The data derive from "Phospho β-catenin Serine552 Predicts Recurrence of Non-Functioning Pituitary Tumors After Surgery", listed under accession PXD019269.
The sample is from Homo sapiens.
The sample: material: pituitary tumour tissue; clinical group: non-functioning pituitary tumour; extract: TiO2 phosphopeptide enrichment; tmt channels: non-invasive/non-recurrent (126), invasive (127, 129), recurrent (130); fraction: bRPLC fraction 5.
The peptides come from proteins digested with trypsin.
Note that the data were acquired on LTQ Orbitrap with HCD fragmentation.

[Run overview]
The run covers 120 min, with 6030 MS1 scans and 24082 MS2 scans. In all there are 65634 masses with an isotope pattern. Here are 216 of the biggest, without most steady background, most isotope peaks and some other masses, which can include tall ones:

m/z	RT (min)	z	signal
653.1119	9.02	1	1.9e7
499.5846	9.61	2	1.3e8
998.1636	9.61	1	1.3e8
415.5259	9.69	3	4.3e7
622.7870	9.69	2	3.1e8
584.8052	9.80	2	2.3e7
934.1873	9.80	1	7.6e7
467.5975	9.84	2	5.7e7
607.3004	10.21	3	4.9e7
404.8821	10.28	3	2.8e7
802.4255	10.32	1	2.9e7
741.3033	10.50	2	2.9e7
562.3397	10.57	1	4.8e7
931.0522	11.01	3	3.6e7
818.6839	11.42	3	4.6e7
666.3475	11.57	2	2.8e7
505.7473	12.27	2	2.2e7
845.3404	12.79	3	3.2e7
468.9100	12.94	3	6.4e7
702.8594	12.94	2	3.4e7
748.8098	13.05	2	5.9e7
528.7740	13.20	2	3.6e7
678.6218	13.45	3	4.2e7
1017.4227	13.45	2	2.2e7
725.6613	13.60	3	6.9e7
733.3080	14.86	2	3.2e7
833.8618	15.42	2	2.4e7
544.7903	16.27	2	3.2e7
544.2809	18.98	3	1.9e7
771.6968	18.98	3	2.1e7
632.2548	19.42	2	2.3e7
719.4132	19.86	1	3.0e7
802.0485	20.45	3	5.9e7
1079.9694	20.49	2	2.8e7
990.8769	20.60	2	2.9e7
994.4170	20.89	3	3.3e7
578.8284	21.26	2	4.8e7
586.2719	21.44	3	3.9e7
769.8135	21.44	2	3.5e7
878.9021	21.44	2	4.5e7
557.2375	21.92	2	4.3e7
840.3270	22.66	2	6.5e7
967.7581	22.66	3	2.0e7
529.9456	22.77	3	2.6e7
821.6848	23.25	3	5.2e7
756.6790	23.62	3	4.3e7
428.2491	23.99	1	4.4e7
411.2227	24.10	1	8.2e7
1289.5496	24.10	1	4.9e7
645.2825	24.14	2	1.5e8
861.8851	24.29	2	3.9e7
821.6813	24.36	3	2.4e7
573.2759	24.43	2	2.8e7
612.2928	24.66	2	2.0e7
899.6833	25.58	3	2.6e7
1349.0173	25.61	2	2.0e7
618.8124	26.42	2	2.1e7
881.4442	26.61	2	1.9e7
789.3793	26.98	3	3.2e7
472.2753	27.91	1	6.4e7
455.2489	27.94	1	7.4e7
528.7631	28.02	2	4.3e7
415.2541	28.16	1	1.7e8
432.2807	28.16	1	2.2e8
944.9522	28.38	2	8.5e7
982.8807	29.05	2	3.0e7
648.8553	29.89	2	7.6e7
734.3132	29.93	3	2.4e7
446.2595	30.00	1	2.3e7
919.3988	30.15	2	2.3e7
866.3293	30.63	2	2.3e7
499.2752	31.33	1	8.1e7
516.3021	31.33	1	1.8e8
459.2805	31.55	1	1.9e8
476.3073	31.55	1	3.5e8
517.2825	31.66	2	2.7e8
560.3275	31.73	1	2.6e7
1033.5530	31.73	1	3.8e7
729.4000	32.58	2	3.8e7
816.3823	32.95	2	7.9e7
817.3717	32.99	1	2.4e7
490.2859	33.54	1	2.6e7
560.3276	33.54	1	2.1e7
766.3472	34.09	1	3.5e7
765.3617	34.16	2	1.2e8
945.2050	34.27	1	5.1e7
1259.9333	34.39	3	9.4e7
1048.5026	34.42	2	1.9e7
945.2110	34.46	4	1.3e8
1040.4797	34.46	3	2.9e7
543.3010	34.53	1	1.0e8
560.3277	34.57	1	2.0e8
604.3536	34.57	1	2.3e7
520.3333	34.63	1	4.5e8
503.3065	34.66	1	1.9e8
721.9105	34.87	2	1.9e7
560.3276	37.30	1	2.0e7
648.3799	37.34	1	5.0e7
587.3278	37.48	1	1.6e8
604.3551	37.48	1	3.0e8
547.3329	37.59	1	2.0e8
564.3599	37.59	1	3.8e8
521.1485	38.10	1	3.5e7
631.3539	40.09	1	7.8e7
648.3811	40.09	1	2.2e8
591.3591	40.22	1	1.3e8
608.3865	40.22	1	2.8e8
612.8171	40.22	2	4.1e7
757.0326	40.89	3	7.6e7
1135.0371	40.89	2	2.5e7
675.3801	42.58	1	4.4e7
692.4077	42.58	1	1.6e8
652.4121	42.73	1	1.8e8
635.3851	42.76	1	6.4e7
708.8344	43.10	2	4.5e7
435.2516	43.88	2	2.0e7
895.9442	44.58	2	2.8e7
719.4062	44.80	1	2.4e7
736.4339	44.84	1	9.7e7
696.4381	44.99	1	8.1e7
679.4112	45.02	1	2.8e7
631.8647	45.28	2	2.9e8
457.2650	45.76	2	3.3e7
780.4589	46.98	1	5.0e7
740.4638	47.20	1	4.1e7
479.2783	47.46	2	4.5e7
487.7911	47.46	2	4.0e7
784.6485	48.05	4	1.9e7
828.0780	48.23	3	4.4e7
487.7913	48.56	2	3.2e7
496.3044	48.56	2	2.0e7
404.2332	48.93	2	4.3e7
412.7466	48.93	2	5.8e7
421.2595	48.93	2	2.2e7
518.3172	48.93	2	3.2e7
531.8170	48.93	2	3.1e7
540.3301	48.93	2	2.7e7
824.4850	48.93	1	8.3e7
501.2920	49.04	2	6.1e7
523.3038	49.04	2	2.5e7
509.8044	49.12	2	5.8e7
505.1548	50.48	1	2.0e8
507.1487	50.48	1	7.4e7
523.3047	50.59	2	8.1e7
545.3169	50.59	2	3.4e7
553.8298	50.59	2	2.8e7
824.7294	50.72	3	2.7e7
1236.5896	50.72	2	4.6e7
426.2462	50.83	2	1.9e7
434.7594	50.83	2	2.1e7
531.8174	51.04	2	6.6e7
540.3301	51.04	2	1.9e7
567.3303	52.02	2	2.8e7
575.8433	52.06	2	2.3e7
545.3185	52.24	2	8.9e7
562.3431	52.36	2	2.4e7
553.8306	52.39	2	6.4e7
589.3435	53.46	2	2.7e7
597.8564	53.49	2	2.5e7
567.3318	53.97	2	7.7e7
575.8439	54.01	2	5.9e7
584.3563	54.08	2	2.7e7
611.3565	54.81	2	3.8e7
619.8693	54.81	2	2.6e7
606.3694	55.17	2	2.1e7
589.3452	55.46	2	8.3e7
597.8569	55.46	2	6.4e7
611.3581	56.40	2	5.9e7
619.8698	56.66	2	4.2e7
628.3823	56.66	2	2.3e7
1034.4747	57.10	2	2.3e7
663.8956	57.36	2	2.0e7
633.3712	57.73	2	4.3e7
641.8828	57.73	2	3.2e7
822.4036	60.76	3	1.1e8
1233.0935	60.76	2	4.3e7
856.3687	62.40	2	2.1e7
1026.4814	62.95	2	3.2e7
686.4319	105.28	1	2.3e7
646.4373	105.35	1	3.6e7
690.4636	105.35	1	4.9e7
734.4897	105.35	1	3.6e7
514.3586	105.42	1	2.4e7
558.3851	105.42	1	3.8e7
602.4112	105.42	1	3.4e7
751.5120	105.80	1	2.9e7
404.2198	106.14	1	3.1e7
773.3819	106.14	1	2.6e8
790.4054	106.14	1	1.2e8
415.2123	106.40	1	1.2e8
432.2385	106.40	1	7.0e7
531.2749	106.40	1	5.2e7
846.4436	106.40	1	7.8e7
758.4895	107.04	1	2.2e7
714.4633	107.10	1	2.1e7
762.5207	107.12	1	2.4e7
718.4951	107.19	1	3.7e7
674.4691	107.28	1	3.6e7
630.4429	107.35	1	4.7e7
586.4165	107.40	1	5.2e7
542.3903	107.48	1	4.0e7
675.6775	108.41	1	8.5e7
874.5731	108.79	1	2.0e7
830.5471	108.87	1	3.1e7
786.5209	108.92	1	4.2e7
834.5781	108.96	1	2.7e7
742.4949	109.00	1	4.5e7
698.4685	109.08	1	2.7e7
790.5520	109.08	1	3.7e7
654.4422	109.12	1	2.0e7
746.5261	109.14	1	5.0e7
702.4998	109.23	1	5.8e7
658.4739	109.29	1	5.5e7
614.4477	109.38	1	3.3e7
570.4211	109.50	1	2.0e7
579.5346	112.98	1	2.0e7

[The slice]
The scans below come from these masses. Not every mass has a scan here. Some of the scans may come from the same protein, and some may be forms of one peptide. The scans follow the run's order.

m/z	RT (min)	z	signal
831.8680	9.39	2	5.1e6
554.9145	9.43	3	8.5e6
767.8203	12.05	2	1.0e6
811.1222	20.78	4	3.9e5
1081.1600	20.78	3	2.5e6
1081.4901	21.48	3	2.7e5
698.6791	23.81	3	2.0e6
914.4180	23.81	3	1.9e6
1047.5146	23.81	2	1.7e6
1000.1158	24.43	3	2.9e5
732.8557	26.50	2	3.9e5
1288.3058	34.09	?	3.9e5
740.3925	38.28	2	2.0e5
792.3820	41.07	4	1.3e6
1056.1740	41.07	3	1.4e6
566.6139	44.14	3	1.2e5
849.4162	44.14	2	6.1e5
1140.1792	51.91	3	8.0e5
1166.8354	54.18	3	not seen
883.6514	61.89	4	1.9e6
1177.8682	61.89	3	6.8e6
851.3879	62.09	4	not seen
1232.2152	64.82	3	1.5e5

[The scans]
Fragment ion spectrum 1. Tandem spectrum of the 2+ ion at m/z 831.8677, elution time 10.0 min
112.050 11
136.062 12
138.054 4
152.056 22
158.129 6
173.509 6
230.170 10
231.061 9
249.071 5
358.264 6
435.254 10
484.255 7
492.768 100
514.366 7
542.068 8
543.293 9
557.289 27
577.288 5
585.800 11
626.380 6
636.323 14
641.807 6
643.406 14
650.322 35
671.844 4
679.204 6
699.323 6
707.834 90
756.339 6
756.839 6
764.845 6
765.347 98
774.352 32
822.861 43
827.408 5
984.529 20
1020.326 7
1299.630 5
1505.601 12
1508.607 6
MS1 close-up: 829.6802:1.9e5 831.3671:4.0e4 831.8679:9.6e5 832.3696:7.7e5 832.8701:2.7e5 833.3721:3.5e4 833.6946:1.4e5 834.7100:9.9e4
Interpretation: [TMT6plex]-KREPEDEGEDDD
Estimated confidence: fairly confident, 95%
Not ruled out: none
Ions assigned:
230.170: tag ion
231.061: y2-H2O+
249.071: y2+
358.264: b1+
484.255: b6-NH3++
492.768: b6++
514.366: b2+
557.289: b7++
577.288: b8-NH3++
585.800: b8++
626.380: b3-NH3+
641.807: b9-NH3++
643.406: b3+
650.322: b9++
679.204: y6+
699.323: b10-NH3++
707.834: b10++
756.339: b11-H2O++
756.839: b11-NH3++
765.347: b11++
822.861: parent-H2O++
984.529: b6+
1020.326: y9+
1299.630: b9+

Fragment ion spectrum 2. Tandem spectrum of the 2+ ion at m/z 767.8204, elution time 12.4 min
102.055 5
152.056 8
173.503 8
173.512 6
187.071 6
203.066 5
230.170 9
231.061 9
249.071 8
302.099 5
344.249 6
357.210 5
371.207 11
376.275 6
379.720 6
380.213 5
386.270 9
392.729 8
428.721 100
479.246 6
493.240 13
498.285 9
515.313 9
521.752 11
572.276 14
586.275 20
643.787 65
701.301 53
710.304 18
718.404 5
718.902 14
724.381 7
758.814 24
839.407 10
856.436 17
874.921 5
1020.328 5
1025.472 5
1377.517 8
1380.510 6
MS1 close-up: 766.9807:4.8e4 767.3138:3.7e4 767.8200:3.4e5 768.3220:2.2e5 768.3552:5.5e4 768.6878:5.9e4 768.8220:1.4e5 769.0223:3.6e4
Against scan 1, this peptide measures about 128.09 Da lighter. Shared peaks include scan 1's y2+ and y9+. Shifted by that mass, divided by the ion's charge: that scan's b2+ to 386.270 (b1+ here), b3+ to 515.313 (b2+ here), b6+ to 856.436 (b5+ here), b6++ to 428.721 (b5++ here), b7++ to 493.240 (b6++ here).
Interpretation: [TMT6plex]-REPEDEGEDDD
Estimated confidence: confident, 99%
Not ruled out: none
Ions assigned:
102.055: imm E
187.071: internal EG
230.170: tag ion
231.061: y2-H2O+
249.071: y2+
302.099: internal DEG
386.270: b1+
428.721: b5++
493.240: b6++
498.285: b2-NH3+
515.313: b2+
521.752: b7++
586.275: b8++
643.787: b9++
701.301: b10++
724.381: b4-NH3+
758.814: parent-H2O++
839.407: b5-NH3+
856.436: b5+
1020.328: y9+
1025.472: b7-NH3+

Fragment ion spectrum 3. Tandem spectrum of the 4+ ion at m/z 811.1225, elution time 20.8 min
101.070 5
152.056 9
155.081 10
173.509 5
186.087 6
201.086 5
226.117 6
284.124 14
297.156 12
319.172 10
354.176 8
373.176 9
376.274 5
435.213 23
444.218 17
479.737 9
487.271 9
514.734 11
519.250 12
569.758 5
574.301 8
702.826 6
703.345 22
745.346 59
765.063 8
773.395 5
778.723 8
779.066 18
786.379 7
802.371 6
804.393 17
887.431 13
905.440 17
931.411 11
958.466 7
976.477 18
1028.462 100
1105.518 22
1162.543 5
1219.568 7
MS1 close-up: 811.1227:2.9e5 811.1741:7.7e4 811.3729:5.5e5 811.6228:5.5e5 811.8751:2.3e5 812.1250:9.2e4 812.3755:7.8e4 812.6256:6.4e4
Interpretation: [TMT6plex]-EQSETTAEGGQGQAQEGPAQPGEPEAEGSR
Estimated confidence: fairly confident, 90%
Not ruled out: none
Ions assigned:
101.070: imm Q
155.081: internal GP
186.087: internal GQ
201.086: internal AE
226.117: internal QP
284.124: internal EGP
297.156: internal PAQ
319.172: y3+
354.176: internal GPAQ
373.176: y7++
487.271: b2+
514.734: y10++
519.250: y5+
569.758: y11-H2O++
574.301: b3+
703.345: b4+
745.346: y7+
786.379: b5-H2O+
804.393: b5+
887.431: b6-H2O+
905.440: b6+
931.411: y9+
958.466: b7-H2O+
976.477: b7+
1028.462: y10+
1105.518: b8+
1162.543: b9+
1219.568: b10+

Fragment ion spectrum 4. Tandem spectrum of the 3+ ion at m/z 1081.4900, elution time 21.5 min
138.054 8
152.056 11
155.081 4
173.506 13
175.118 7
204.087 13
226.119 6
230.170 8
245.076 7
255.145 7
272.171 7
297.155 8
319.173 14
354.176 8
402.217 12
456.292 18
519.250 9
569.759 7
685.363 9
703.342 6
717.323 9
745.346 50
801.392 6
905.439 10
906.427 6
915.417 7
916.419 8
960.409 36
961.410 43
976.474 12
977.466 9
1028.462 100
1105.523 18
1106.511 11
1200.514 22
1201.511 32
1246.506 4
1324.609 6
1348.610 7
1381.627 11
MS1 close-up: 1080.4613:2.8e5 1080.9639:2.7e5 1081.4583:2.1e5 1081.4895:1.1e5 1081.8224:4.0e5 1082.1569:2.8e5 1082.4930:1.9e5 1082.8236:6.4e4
Compared with scan 3, this peptide measures about 0.99 Da heavier. The peaks in common include scan 3's b4+, b6+, b7+, b8+, y3+, y5+, y7+ and y10+.
Interpretation: [TMT6plex]-EQSETTAEGGQ[Deamidated]GQAQEGPAQPGEPEAEGSR
Estimated confidence: tentative, 60%
Not ruled out: [TMT6plex]-EQSETTAEGGQGQ[Deamidated]AQEGPAQPGEPEAEGSR (doubtful, 10%); [TMT6plex]-EQSETTAEGGQGQAQ[Deamidated]EGPAQPGEPEAEGSR (doubtful, 10%); [TMT6plex]-EQSETTAEGGQGQAQEGPAQPGEPEAEGSR picked at isotope +1 (doubtful, 10%)
Ions assigned for the first candidate:
155.081: internal GP
175.118: y1+
226.119: internal QP
230.170: tag ion
297.155: internal PAQ
319.173: y3+
354.176: internal GPAQ
519.250: y5+
569.759: y11-H2O++
703.342: b4+
745.346: y7+
905.439: b6+
976.474: b7+
1028.462: y10+
1105.523: b8+
1324.609: y13+
1348.610: b11+
1381.627: y14+

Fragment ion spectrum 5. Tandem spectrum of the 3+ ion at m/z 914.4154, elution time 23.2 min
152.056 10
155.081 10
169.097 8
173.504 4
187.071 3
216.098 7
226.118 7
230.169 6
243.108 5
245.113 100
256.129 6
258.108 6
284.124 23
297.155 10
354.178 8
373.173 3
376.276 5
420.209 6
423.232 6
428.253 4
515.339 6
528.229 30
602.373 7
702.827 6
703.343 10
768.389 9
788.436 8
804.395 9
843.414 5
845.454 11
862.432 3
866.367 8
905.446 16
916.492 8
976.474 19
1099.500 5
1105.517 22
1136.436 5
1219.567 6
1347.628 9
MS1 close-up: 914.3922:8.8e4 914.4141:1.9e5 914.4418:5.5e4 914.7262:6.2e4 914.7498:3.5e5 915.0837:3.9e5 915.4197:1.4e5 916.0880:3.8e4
Compared with scan 3, the neutral mass is about 500.24 Da lighter. Shared peaks include scan 3's b4+, b5+, b6+, b7+, b8+ and b10+. Shifted by that mass: that scan's y7+ to 245.113 (y2+ here), y10+ to 528.229 (y5+ here).
Interpretation: [TMT6plex]-EQSETTAEGGQGQAQEGPAQPGEPE
Estimated confidence: fairly confident, 90%
Not ruled out: none
Ions assigned:
155.081: internal GP
169.097: internal PA
187.071: internal EG
216.098: internal QS
226.118: internal QP
230.169: tag ion
243.108: internal GGQ
245.113: y2+
258.108: internal QE
284.124: internal EGP
297.155: internal PAQ
354.178: internal GPAQ
528.229: y5+
703.343: b4+
804.395: b5+
905.446: b6+
976.474: b7+
1105.517: b8+
1219.567: b10+
1347.628: b11+

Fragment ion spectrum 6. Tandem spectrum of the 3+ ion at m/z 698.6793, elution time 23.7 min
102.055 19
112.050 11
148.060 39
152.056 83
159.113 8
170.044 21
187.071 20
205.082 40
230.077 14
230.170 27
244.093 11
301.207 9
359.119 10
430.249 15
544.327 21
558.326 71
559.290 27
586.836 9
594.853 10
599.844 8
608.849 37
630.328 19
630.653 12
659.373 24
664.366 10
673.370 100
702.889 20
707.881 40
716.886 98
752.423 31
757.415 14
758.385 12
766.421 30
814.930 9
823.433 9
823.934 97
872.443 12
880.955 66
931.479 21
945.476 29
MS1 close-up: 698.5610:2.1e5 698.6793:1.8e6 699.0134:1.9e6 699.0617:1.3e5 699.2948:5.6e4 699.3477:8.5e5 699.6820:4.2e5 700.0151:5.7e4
Interpretation: [TMT6plex]-AEEAQK[TMT6plex]TESVDNEGE
Estimated confidence: confident, 99%
Not ruled out: none
Ions assigned:
102.055: imm E
148.060: y1+
187.071: y2-H2O+
205.082: y2+
230.077: internal DN
230.170: tag ion
244.093: internal NE
301.207: b1+
359.119: internal DNE
430.249: b2+
558.326: b6++
559.290: b3+
599.844: b7-H2O++
608.849: b7++
630.328: b4+
664.366: b8-H2O++
673.370: b8++
707.881: b9-H2O++
716.886: b9++
757.415: b10-H2O++
758.385: b5+
766.421: b10++
814.930: b11-H2O++
823.934: b11++
872.443: b12-NH3++
880.955: b12++
945.476: b13++

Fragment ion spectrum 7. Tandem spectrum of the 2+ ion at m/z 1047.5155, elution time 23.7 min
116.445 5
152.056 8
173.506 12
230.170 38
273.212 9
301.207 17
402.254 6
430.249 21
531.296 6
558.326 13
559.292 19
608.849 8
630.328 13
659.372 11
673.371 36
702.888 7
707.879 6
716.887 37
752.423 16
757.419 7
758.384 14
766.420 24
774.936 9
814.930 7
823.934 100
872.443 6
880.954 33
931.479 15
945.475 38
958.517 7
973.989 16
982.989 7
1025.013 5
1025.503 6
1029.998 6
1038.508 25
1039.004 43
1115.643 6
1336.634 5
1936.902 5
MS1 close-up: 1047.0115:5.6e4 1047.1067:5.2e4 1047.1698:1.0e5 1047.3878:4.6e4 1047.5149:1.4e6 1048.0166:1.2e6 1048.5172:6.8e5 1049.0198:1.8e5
Same neutral mass as scan 6, at another charge and at about the same time. Shared peaks include that scan's b5+, b7++, b8++, b9++, b10++, b11++, b12++ and b13++.
Interpretation: [TMT6plex]-AEEAQK[TMT6plex]TESVDNEGE
Estimated confidence: confident, 99%
Not ruled out: none
Ions assigned:
230.170: tag ion
273.212: a1+
301.207: b1+
402.254: a2+
430.249: b2+
531.296: a3+
559.292: b3+
608.849: b7++
630.328: b4+
673.371: b8++
707.879: b9-H2O++
716.887: b9++
757.419: b10-H2O++
758.384: b5+
766.420: b10++
814.930: b11-H2O++
823.934: b11++
872.443: b12-NH3++
880.954: b12++
945.475: b13++
973.989: b14++
1038.508: parent-H2O++
1039.004: parent-NH3++
1115.643: b6+
1336.634: y10+

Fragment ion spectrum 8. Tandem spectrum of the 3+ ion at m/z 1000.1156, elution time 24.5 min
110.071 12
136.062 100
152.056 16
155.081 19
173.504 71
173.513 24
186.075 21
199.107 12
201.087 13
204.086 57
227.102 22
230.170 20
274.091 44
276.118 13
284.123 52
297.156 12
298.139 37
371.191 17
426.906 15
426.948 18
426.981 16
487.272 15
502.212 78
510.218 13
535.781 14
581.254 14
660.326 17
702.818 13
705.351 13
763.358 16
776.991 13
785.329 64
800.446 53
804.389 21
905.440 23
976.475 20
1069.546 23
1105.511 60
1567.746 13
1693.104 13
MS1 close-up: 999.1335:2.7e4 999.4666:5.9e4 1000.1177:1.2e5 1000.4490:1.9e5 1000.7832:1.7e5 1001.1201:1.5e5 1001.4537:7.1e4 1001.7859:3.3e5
Against scan 3, this peptide measures about 243.14 Da lighter. Shared peaks include that scan's b2+, b5+, b6+, b7+ and b8+. Shifted by that mass: scan 3's y5+ to 276.118 (y3+ here), y7+ to 502.212 (y5+ here), y10+ to 785.329 (y8+ here).
Interpretation: [TMT6plex]-EQSETTAEGGQGQAQEGPAQPGEPEAEG
Estimated confidence: fairly confident, 90%
Not ruled out: none
Ions assigned:
230.170: tag ion
276.118: y3+
284.123: internal EGP
297.156: internal PAQ
298.139: internal PEA
487.272: b2+
502.212: y5+
510.218: internal PGEPE
581.254: internal PGEPEA
785.329: y8+
804.389: b5+
905.440: b6+
976.475: b7+
1105.511: b8+

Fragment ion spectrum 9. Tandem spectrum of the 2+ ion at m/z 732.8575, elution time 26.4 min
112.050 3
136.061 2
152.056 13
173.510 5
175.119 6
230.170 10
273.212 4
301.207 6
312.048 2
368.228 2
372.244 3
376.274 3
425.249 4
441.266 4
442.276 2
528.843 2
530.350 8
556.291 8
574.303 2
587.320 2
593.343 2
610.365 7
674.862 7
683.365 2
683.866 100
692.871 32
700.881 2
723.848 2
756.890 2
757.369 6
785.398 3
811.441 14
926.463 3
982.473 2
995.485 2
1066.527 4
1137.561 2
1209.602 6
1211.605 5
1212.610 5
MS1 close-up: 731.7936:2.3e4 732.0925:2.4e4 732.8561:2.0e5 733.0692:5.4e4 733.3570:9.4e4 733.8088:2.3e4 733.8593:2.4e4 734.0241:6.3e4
Interpretation: [TMT6plex]-AAS[Phospho]DSNPAGPLR
Estimated confidence: confident, 99%
Not ruled out: none
Ions assigned:
175.119: y1+
230.170: tag ion
273.212: a1+
301.207: b1+
368.228: y3-NH3+
372.244: b2+
425.249: y4-NH3+
441.266: b3-H3PO4+
442.276: y4+
556.291: b4-H3PO4+
593.343: y6-NH3+
610.365: y6+
683.866: parent-H3PO4++
723.848: parent-H2O++
757.369: b6-H3PO4+
811.441: y8+
926.463: y9+
982.473: b9-H3PO4+
995.485: y10-H3PO4+
1066.527: y11-H3PO4+

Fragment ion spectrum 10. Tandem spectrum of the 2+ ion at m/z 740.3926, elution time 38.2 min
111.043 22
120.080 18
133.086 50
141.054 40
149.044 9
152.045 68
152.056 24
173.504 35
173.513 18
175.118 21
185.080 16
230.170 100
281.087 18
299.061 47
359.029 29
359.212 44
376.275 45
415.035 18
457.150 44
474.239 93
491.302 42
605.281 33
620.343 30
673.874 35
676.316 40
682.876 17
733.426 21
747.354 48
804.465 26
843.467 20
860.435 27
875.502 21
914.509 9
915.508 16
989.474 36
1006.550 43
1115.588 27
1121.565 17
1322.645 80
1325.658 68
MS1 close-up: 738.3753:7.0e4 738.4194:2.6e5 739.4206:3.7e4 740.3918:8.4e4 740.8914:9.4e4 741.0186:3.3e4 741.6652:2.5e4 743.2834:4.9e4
Interpretation: [TMT6plex]-EDMAALEK[TMT6plex]D
Estimated confidence: confident, 99%
Not ruled out: none
Ions assigned:
230.170: tag ion
359.212: b1+
474.239: b2+
491.302: y2+
605.281: b3+
620.343: y3+
673.874: b8++
676.316: b4+
733.426: y4+
747.354: b5+
804.465: y5+
860.435: b6+
875.502: y6+
989.474: b7+
1006.550: y7+
1121.565: y8+

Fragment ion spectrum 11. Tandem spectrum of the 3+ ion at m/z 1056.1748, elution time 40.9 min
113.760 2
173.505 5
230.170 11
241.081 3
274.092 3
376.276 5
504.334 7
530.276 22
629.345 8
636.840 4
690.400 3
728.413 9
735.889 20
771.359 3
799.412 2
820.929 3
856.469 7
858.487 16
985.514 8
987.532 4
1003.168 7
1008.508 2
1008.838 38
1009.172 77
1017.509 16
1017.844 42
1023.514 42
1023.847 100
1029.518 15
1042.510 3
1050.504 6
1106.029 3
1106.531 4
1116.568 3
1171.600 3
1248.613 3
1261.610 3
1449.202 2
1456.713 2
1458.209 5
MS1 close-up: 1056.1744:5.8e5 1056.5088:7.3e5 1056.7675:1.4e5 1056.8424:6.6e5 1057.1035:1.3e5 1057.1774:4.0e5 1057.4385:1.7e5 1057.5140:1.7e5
Interpretation: [TMT6plex]-GQDVVQEWQETS[Phospho]PTREEPAGEQK[TMT6plex]
Estimated confidence: fairly confident, 90%
Not ruled out: [TMT6plex]-GQDVVQEWQET[Phospho]SPTREEPAGEQK[TMT6plex] (doubtful, 10%)
Ions assigned for the first candidate:
230.170: tag ion
376.276: y1+
504.334: y2+
530.276: b3+
629.345: b4+
636.840: y9++
690.400: y4+
728.413: b5+
735.889: y11++
820.929: y13-H3PO4++
856.469: b6+
858.487: y6+
985.514: b7+
987.532: y7+
1023.514: parent-H3PO4+++
1023.847: parent-H3PO4+++ iso1
1042.510: y16-H3PO4++
1050.504: parent-NH3+++
1106.029: b17-H3PO4++
1106.531: b17-H3PO4++ iso1
1116.568: y8+
1171.600: b8+

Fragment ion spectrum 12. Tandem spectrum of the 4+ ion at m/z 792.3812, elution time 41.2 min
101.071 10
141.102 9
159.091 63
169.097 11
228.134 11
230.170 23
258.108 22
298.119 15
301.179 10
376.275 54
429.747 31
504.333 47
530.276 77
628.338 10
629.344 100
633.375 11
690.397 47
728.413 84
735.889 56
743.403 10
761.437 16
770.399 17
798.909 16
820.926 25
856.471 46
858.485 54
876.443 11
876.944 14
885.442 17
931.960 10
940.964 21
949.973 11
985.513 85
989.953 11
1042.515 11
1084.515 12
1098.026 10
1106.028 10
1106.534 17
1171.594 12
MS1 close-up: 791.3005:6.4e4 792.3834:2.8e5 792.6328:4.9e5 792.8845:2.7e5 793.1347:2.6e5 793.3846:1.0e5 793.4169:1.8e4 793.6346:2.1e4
Same neutral mass as scan 11, at another charge and at about the same time. Recurring here: that scan's b6+, b7+, b8+, y1+, y2+, y4+, y6+ and y11++.
Interpretation: [TMT6plex]-GQDVVQEWQETS[Phospho]PTREEPAGEQK[TMT6plex]
Estimated confidence: confident, 98%
Not ruled out: none
Ions assigned:
101.071: imm Q
141.102: internal PA-CO
159.091: imm W
169.097: internal PA
228.134: internal VQ
230.170: tag ion
258.108: internal QE
376.275: y1+
429.747: y6++
504.333: y2+
530.276: b3+
629.344: b4+
633.375: y3+
690.397: y4+
728.413: b5+
735.889: y11++
761.437: y5+
770.399: y12-H3PO4++
820.926: y13-H3PO4++
856.471: b6+
858.485: y6+
885.442: y14-H3PO4++
985.513: b7+
989.953: y15-NH3++
1042.515: y16-H3PO4++
1106.028: b17-H3PO4++
1106.534: b17-H3PO4++ iso1
1171.594: b8+

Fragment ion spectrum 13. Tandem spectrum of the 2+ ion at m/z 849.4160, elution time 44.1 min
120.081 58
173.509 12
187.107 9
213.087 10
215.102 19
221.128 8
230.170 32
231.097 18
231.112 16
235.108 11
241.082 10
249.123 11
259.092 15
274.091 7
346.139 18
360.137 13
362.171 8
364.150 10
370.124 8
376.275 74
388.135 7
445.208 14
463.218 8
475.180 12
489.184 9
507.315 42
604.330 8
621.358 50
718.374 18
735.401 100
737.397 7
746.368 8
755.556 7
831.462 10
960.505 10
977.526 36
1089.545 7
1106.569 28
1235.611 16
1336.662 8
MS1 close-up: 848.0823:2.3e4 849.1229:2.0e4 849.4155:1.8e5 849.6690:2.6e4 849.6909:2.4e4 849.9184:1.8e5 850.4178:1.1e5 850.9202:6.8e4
Interpretation: VDFTEEEINNMK[TMT6plex]
Estimated confidence: confident, 99%
Not ruled out: none
Ions assigned:
120.081: imm F
187.107: a2+
213.087: internal TE-H2O
215.102: b2+
221.128: internal FT-CO
230.170: tag ion
231.097: internal TE
231.112: internal FT-H2O
241.082: internal EE-H2O
249.123: internal FT
259.092: internal EE
346.139: internal DFT-H2O
360.137: internal TEE
362.171: b3+
364.150: internal DFT
370.124: internal EEE-H2O
376.275: y1+
388.135: internal EEE
445.208: b4-H2O+
463.218: b4+
489.184: internal TEEE
507.315: y2+
604.330: y3-NH3+
621.358: y3+
718.374: y4-NH3+
735.401: y4+
831.462: y5-NH3+
960.505: y6-NH3+
977.526: y6+
1089.545: y7-NH3+
1106.569: y7+
1235.611: y8+
1336.662: y9+

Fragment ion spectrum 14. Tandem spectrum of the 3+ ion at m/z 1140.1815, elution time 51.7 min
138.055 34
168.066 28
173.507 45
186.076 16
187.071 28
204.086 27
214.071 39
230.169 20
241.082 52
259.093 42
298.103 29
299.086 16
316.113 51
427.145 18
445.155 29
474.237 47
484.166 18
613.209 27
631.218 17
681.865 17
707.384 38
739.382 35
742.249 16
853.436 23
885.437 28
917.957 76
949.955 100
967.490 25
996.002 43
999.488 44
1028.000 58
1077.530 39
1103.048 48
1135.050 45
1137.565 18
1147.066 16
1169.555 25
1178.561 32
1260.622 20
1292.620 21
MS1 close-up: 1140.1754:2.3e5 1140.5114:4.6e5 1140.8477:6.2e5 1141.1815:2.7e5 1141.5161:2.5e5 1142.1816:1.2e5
Interpretation: [TMT6plex]-EDM[Oxidation]AALEK[TMT6plex]DYEEVGVDSVEGEGEEEGE
Estimated confidence: fairly confident, 90%
Not ruled out: none
Ions assigned:
187.071: y2-H2O+
230.169: tag ion
241.082: internal EE-H2O
259.093: internal EE
316.113: y3-H2O+
445.155: y4-H2O+
474.237: b2+
631.218: y6-H2O+
681.865: b8++
739.382: b9++
885.437: b11++
949.955: b12++
999.488: b13++
1028.000: b14++
1077.530: b15++
1135.050: b16++
1169.555: b17-H2O++
1178.561: b17++
1292.620: b19++

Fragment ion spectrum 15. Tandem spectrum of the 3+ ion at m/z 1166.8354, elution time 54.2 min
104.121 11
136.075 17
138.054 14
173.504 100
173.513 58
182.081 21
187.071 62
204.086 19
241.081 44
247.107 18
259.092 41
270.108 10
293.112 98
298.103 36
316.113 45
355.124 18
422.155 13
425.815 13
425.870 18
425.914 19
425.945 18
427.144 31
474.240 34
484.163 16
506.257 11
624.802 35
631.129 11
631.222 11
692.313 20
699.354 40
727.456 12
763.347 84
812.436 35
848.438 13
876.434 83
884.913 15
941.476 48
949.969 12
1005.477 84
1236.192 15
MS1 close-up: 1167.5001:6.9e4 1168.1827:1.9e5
Interpretation: [TMT6plex]-EDM[Oxidation]AALEK[TMT6plex]DYEEVGVDS[Phospho]VEGEGEEEGE
Estimated confidence: tentative, 50%
Not ruled out: [TMT6plex]-EDM[Oxidation]AALEK[TMT6plex]DY[Phospho]EEVGVDSVEGEGEEEGE (doubtful, 5%)
Ions assigned for the first candidate:
136.075: imm Y
187.071: y2-H2O+
316.113: y3-H2O+
422.155: internal YEE
474.240: b2+
631.222: y6-H2O+
692.313: b4+
699.354: b5-CH4SO+
763.347: b5+
812.436: b6-CH4SO+
848.438: a6+
876.434: b6+
941.476: b7-CH4SO+
1005.477: b7+

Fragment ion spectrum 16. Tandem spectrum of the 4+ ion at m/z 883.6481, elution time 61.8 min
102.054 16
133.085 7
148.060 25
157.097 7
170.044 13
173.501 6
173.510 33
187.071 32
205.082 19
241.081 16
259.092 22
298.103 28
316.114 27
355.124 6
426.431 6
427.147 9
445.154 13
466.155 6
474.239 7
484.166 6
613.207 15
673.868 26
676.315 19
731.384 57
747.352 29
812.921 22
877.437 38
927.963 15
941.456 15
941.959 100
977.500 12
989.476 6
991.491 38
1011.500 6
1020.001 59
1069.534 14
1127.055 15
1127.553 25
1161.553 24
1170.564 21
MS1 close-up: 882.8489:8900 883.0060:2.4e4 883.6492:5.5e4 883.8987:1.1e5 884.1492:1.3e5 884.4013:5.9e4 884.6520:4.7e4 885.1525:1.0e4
Relative to scan 10, this peptide measures about 2051.79 Da heavier. Shared peaks include that scan's b2+, b4+, b5+, b7+ and b8++.
Interpretation: [TMT6plex]-EDMAALEK[TMT6plex]DYEEVGVDSVEGEGEEEGEE
Estimated confidence: confident, 99%
Not ruled out: none
Ions assigned:
102.054: imm E
148.060: y1+
157.097: internal VG
187.071: internal EG
259.092: y2-H2O+
316.114: y3-H2O+
445.154: y4-H2O+
474.239: b2+
673.868: b8++
676.315: b4+
731.384: b9++
747.352: b5+
812.921: b10++
877.437: b11++
941.959: b12++
989.476: b7+
991.491: b13++
1020.001: b14++
1069.534: b15++
1127.055: b16++
1127.553: b16++ iso1
1161.553: b17-H2O++
1170.564: b17++

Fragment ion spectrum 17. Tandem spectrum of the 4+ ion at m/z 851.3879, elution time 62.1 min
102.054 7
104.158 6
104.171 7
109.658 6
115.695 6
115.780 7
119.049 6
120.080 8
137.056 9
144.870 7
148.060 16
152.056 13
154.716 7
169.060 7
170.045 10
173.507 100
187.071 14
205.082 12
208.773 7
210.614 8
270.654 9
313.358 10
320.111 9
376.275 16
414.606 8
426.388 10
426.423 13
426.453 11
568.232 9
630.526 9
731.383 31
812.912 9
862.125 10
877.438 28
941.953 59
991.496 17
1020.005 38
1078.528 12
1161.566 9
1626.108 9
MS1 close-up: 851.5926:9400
Compared with scan 14, the neutral mass is about 16.00 Da lighter. Shifted by that mass, divided by the ion's charge: scan 14's b9++ to 731.383, b11++ to 877.438, b12++ to 941.953, b13++ to 991.496, b14++ to 1020.005.
Interpretation: [TMT6plex]-EDMAALEK[TMT6plex]DYEEVGVDSVEGEGEEEGE
Estimated confidence: fairly confident, 90%
Not ruled out: none
Ions assigned:
102.054: imm E
148.060: y1+
187.071: y2-H2O+
205.082: y2+
731.383: b9++
812.912: b10++
877.438: b11++
941.953: b12++
991.496: b13++
1020.005: b14++
1161.566: b17-H2O++

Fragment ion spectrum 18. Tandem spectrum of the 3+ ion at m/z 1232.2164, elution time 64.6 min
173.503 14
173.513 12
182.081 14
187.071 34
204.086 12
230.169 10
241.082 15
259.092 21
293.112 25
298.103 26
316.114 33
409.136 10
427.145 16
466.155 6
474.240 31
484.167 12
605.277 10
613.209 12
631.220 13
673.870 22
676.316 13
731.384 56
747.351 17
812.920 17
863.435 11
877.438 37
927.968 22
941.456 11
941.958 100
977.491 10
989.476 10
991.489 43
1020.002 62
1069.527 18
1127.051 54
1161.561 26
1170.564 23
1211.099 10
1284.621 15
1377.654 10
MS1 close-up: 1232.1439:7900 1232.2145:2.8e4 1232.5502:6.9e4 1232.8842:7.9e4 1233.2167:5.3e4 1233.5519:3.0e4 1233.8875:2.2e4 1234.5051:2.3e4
Against scan 16, this peptide measures about 163.06 Da heavier. The peaks in common include scan 16's b10++, b11++, b12++, b13++, b14++, b15++, b16++ and b17++.
Interpretation: [TMT6plex]-EDMAALEK[TMT6plex]DYEEVGVDSVEGEGEEEGEEY
Estimated confidence: confident, 99%
Not ruled out: none
Ions assigned:
182.081: y1+
187.071: internal EG
230.169: tag ion
241.082: internal EE-H2O
259.092: internal EE
293.112: y2-H2O+
298.103: internal EGE-H2O
316.114: internal EGE
474.240: b2+
605.277: b3+
673.870: b8++
676.316: b4+
731.384: b9++
747.351: b5+
812.920: b10++
877.438: b11++
941.958: b12++
989.476: b7+
991.489: b13++
1020.002: b14++
1069.527: b15++
1127.051: b16++
1161.561: b17-H2O++
1170.564: b17++
1211.099: b18-H2O++
1284.621: b19++
1377.654: b21++

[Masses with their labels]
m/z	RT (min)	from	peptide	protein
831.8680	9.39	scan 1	[TMT6plex]-KREPEDEGEDDD	ANP32A
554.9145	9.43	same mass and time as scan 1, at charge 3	[TMT6plex]-KREPEDEGEDDD	ANP32A
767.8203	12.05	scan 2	[TMT6plex]-REPEDEGEDDD	ANP32A
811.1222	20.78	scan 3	[TMT6plex]-EQSETTAEGGQGQAQEGPAQPGEPEAEGSR	RIN1
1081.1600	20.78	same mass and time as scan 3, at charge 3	[TMT6plex]-EQSETTAEGGQGQAQEGPAQPGEPEAEGSR	RIN1
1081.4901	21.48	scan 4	[TMT6plex]-EQSETTAEGGQ[Deamidated]GQAQEGPAQPGEPEAEGSR (modification uncertain)	RIN1
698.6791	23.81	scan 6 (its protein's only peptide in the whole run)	[TMT6plex]-AEEAQK[TMT6plex]TESVDNEGE	HMGN3 (rests on one peptide)
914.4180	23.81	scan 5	[TMT6plex]-EQSETTAEGGQGQAQEGPAQPGEPE	RIN1
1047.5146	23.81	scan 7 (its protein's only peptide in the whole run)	[TMT6plex]-AEEAQK[TMT6plex]TESVDNEGE	HMGN3 (rests on one peptide)
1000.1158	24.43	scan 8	[TMT6plex]-EQSETTAEGGQGQAQEGPAQPGEPEAEG	RIN1
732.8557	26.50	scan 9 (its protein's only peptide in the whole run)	[TMT6plex]-AAS[Phospho]DSNPAGPLR	METTL22 (rests on one peptide)
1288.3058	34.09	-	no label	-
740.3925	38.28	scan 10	[TMT6plex]-EDMAALEK[TMT6plex]D	TUBA1A (or a close relative)
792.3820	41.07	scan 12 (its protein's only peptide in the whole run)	[TMT6plex]-GQDVVQEWQETS[Phospho]PTREEPAGEQK[TMT6plex]	MAP1A (rests on one peptide)
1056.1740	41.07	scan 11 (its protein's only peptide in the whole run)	[TMT6plex]-GQDVVQEWQETS[Phospho]PTREEPAGEQK[TMT6plex] (site uncertain)	MAP1A (rests on one peptide)
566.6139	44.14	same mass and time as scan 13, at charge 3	VDFTEEEINNMK[TMT6plex]	IQGAP1
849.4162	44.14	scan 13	VDFTEEEINNMK[TMT6plex]	IQGAP1
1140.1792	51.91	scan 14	[TMT6plex]-EDM[Oxidation]AALEK[TMT6plex]DYEEVGVDSVEGEGEEEGE	TUBA1A (or a close relative)
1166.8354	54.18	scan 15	[TMT6plex]-EDM[Oxidation]AALEK[TMT6plex]DYEEVGVDS[Phospho]VEGEGEEEGE (uncertain)	TUBA1A (or a close relative), if the peptide is right
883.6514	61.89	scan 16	[TMT6plex]-EDMAALEK[TMT6plex]DYEEVGVDSVEGEGEEEGEE	TUBA1A (or a close relative)
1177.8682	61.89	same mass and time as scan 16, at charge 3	[TMT6plex]-EDMAALEK[TMT6plex]DYEEVGVDSVEGEGEEEGEE	TUBA1A (or a close relative)
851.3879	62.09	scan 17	[TMT6plex]-EDMAALEK[TMT6plex]DYEEVGVDSVEGEGEEEGE	TUBA1A (or a close relative)
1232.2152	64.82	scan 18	[TMT6plex]-EDMAALEK[TMT6plex]DYEEVGVDSVEGEGEEEGEEY	TUBA1A (or a close relative)

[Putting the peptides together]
- Scans 1 and 2: 2 peptides of Acidic leucine-rich nuclear phosphoprotein 32 family member A (ANP32A, P39687). These scans cover residues 238-249 of its 249 residues.
- Scans 3, 4, 5 and 8: 3 peptides of Ras and Rab interactor 1 (RIN1, Q13671). These scans cover residues 750-779 of its 783 residues.
- Scans 10, 14, 16, 17 and 18: 4 peptides of Tubulin alpha-1A chain (TUBA1A, Q71U36). These scans cover residues 423-451 of its 451 residues. Each could also come from a close relative. Scan 15 may belong here too.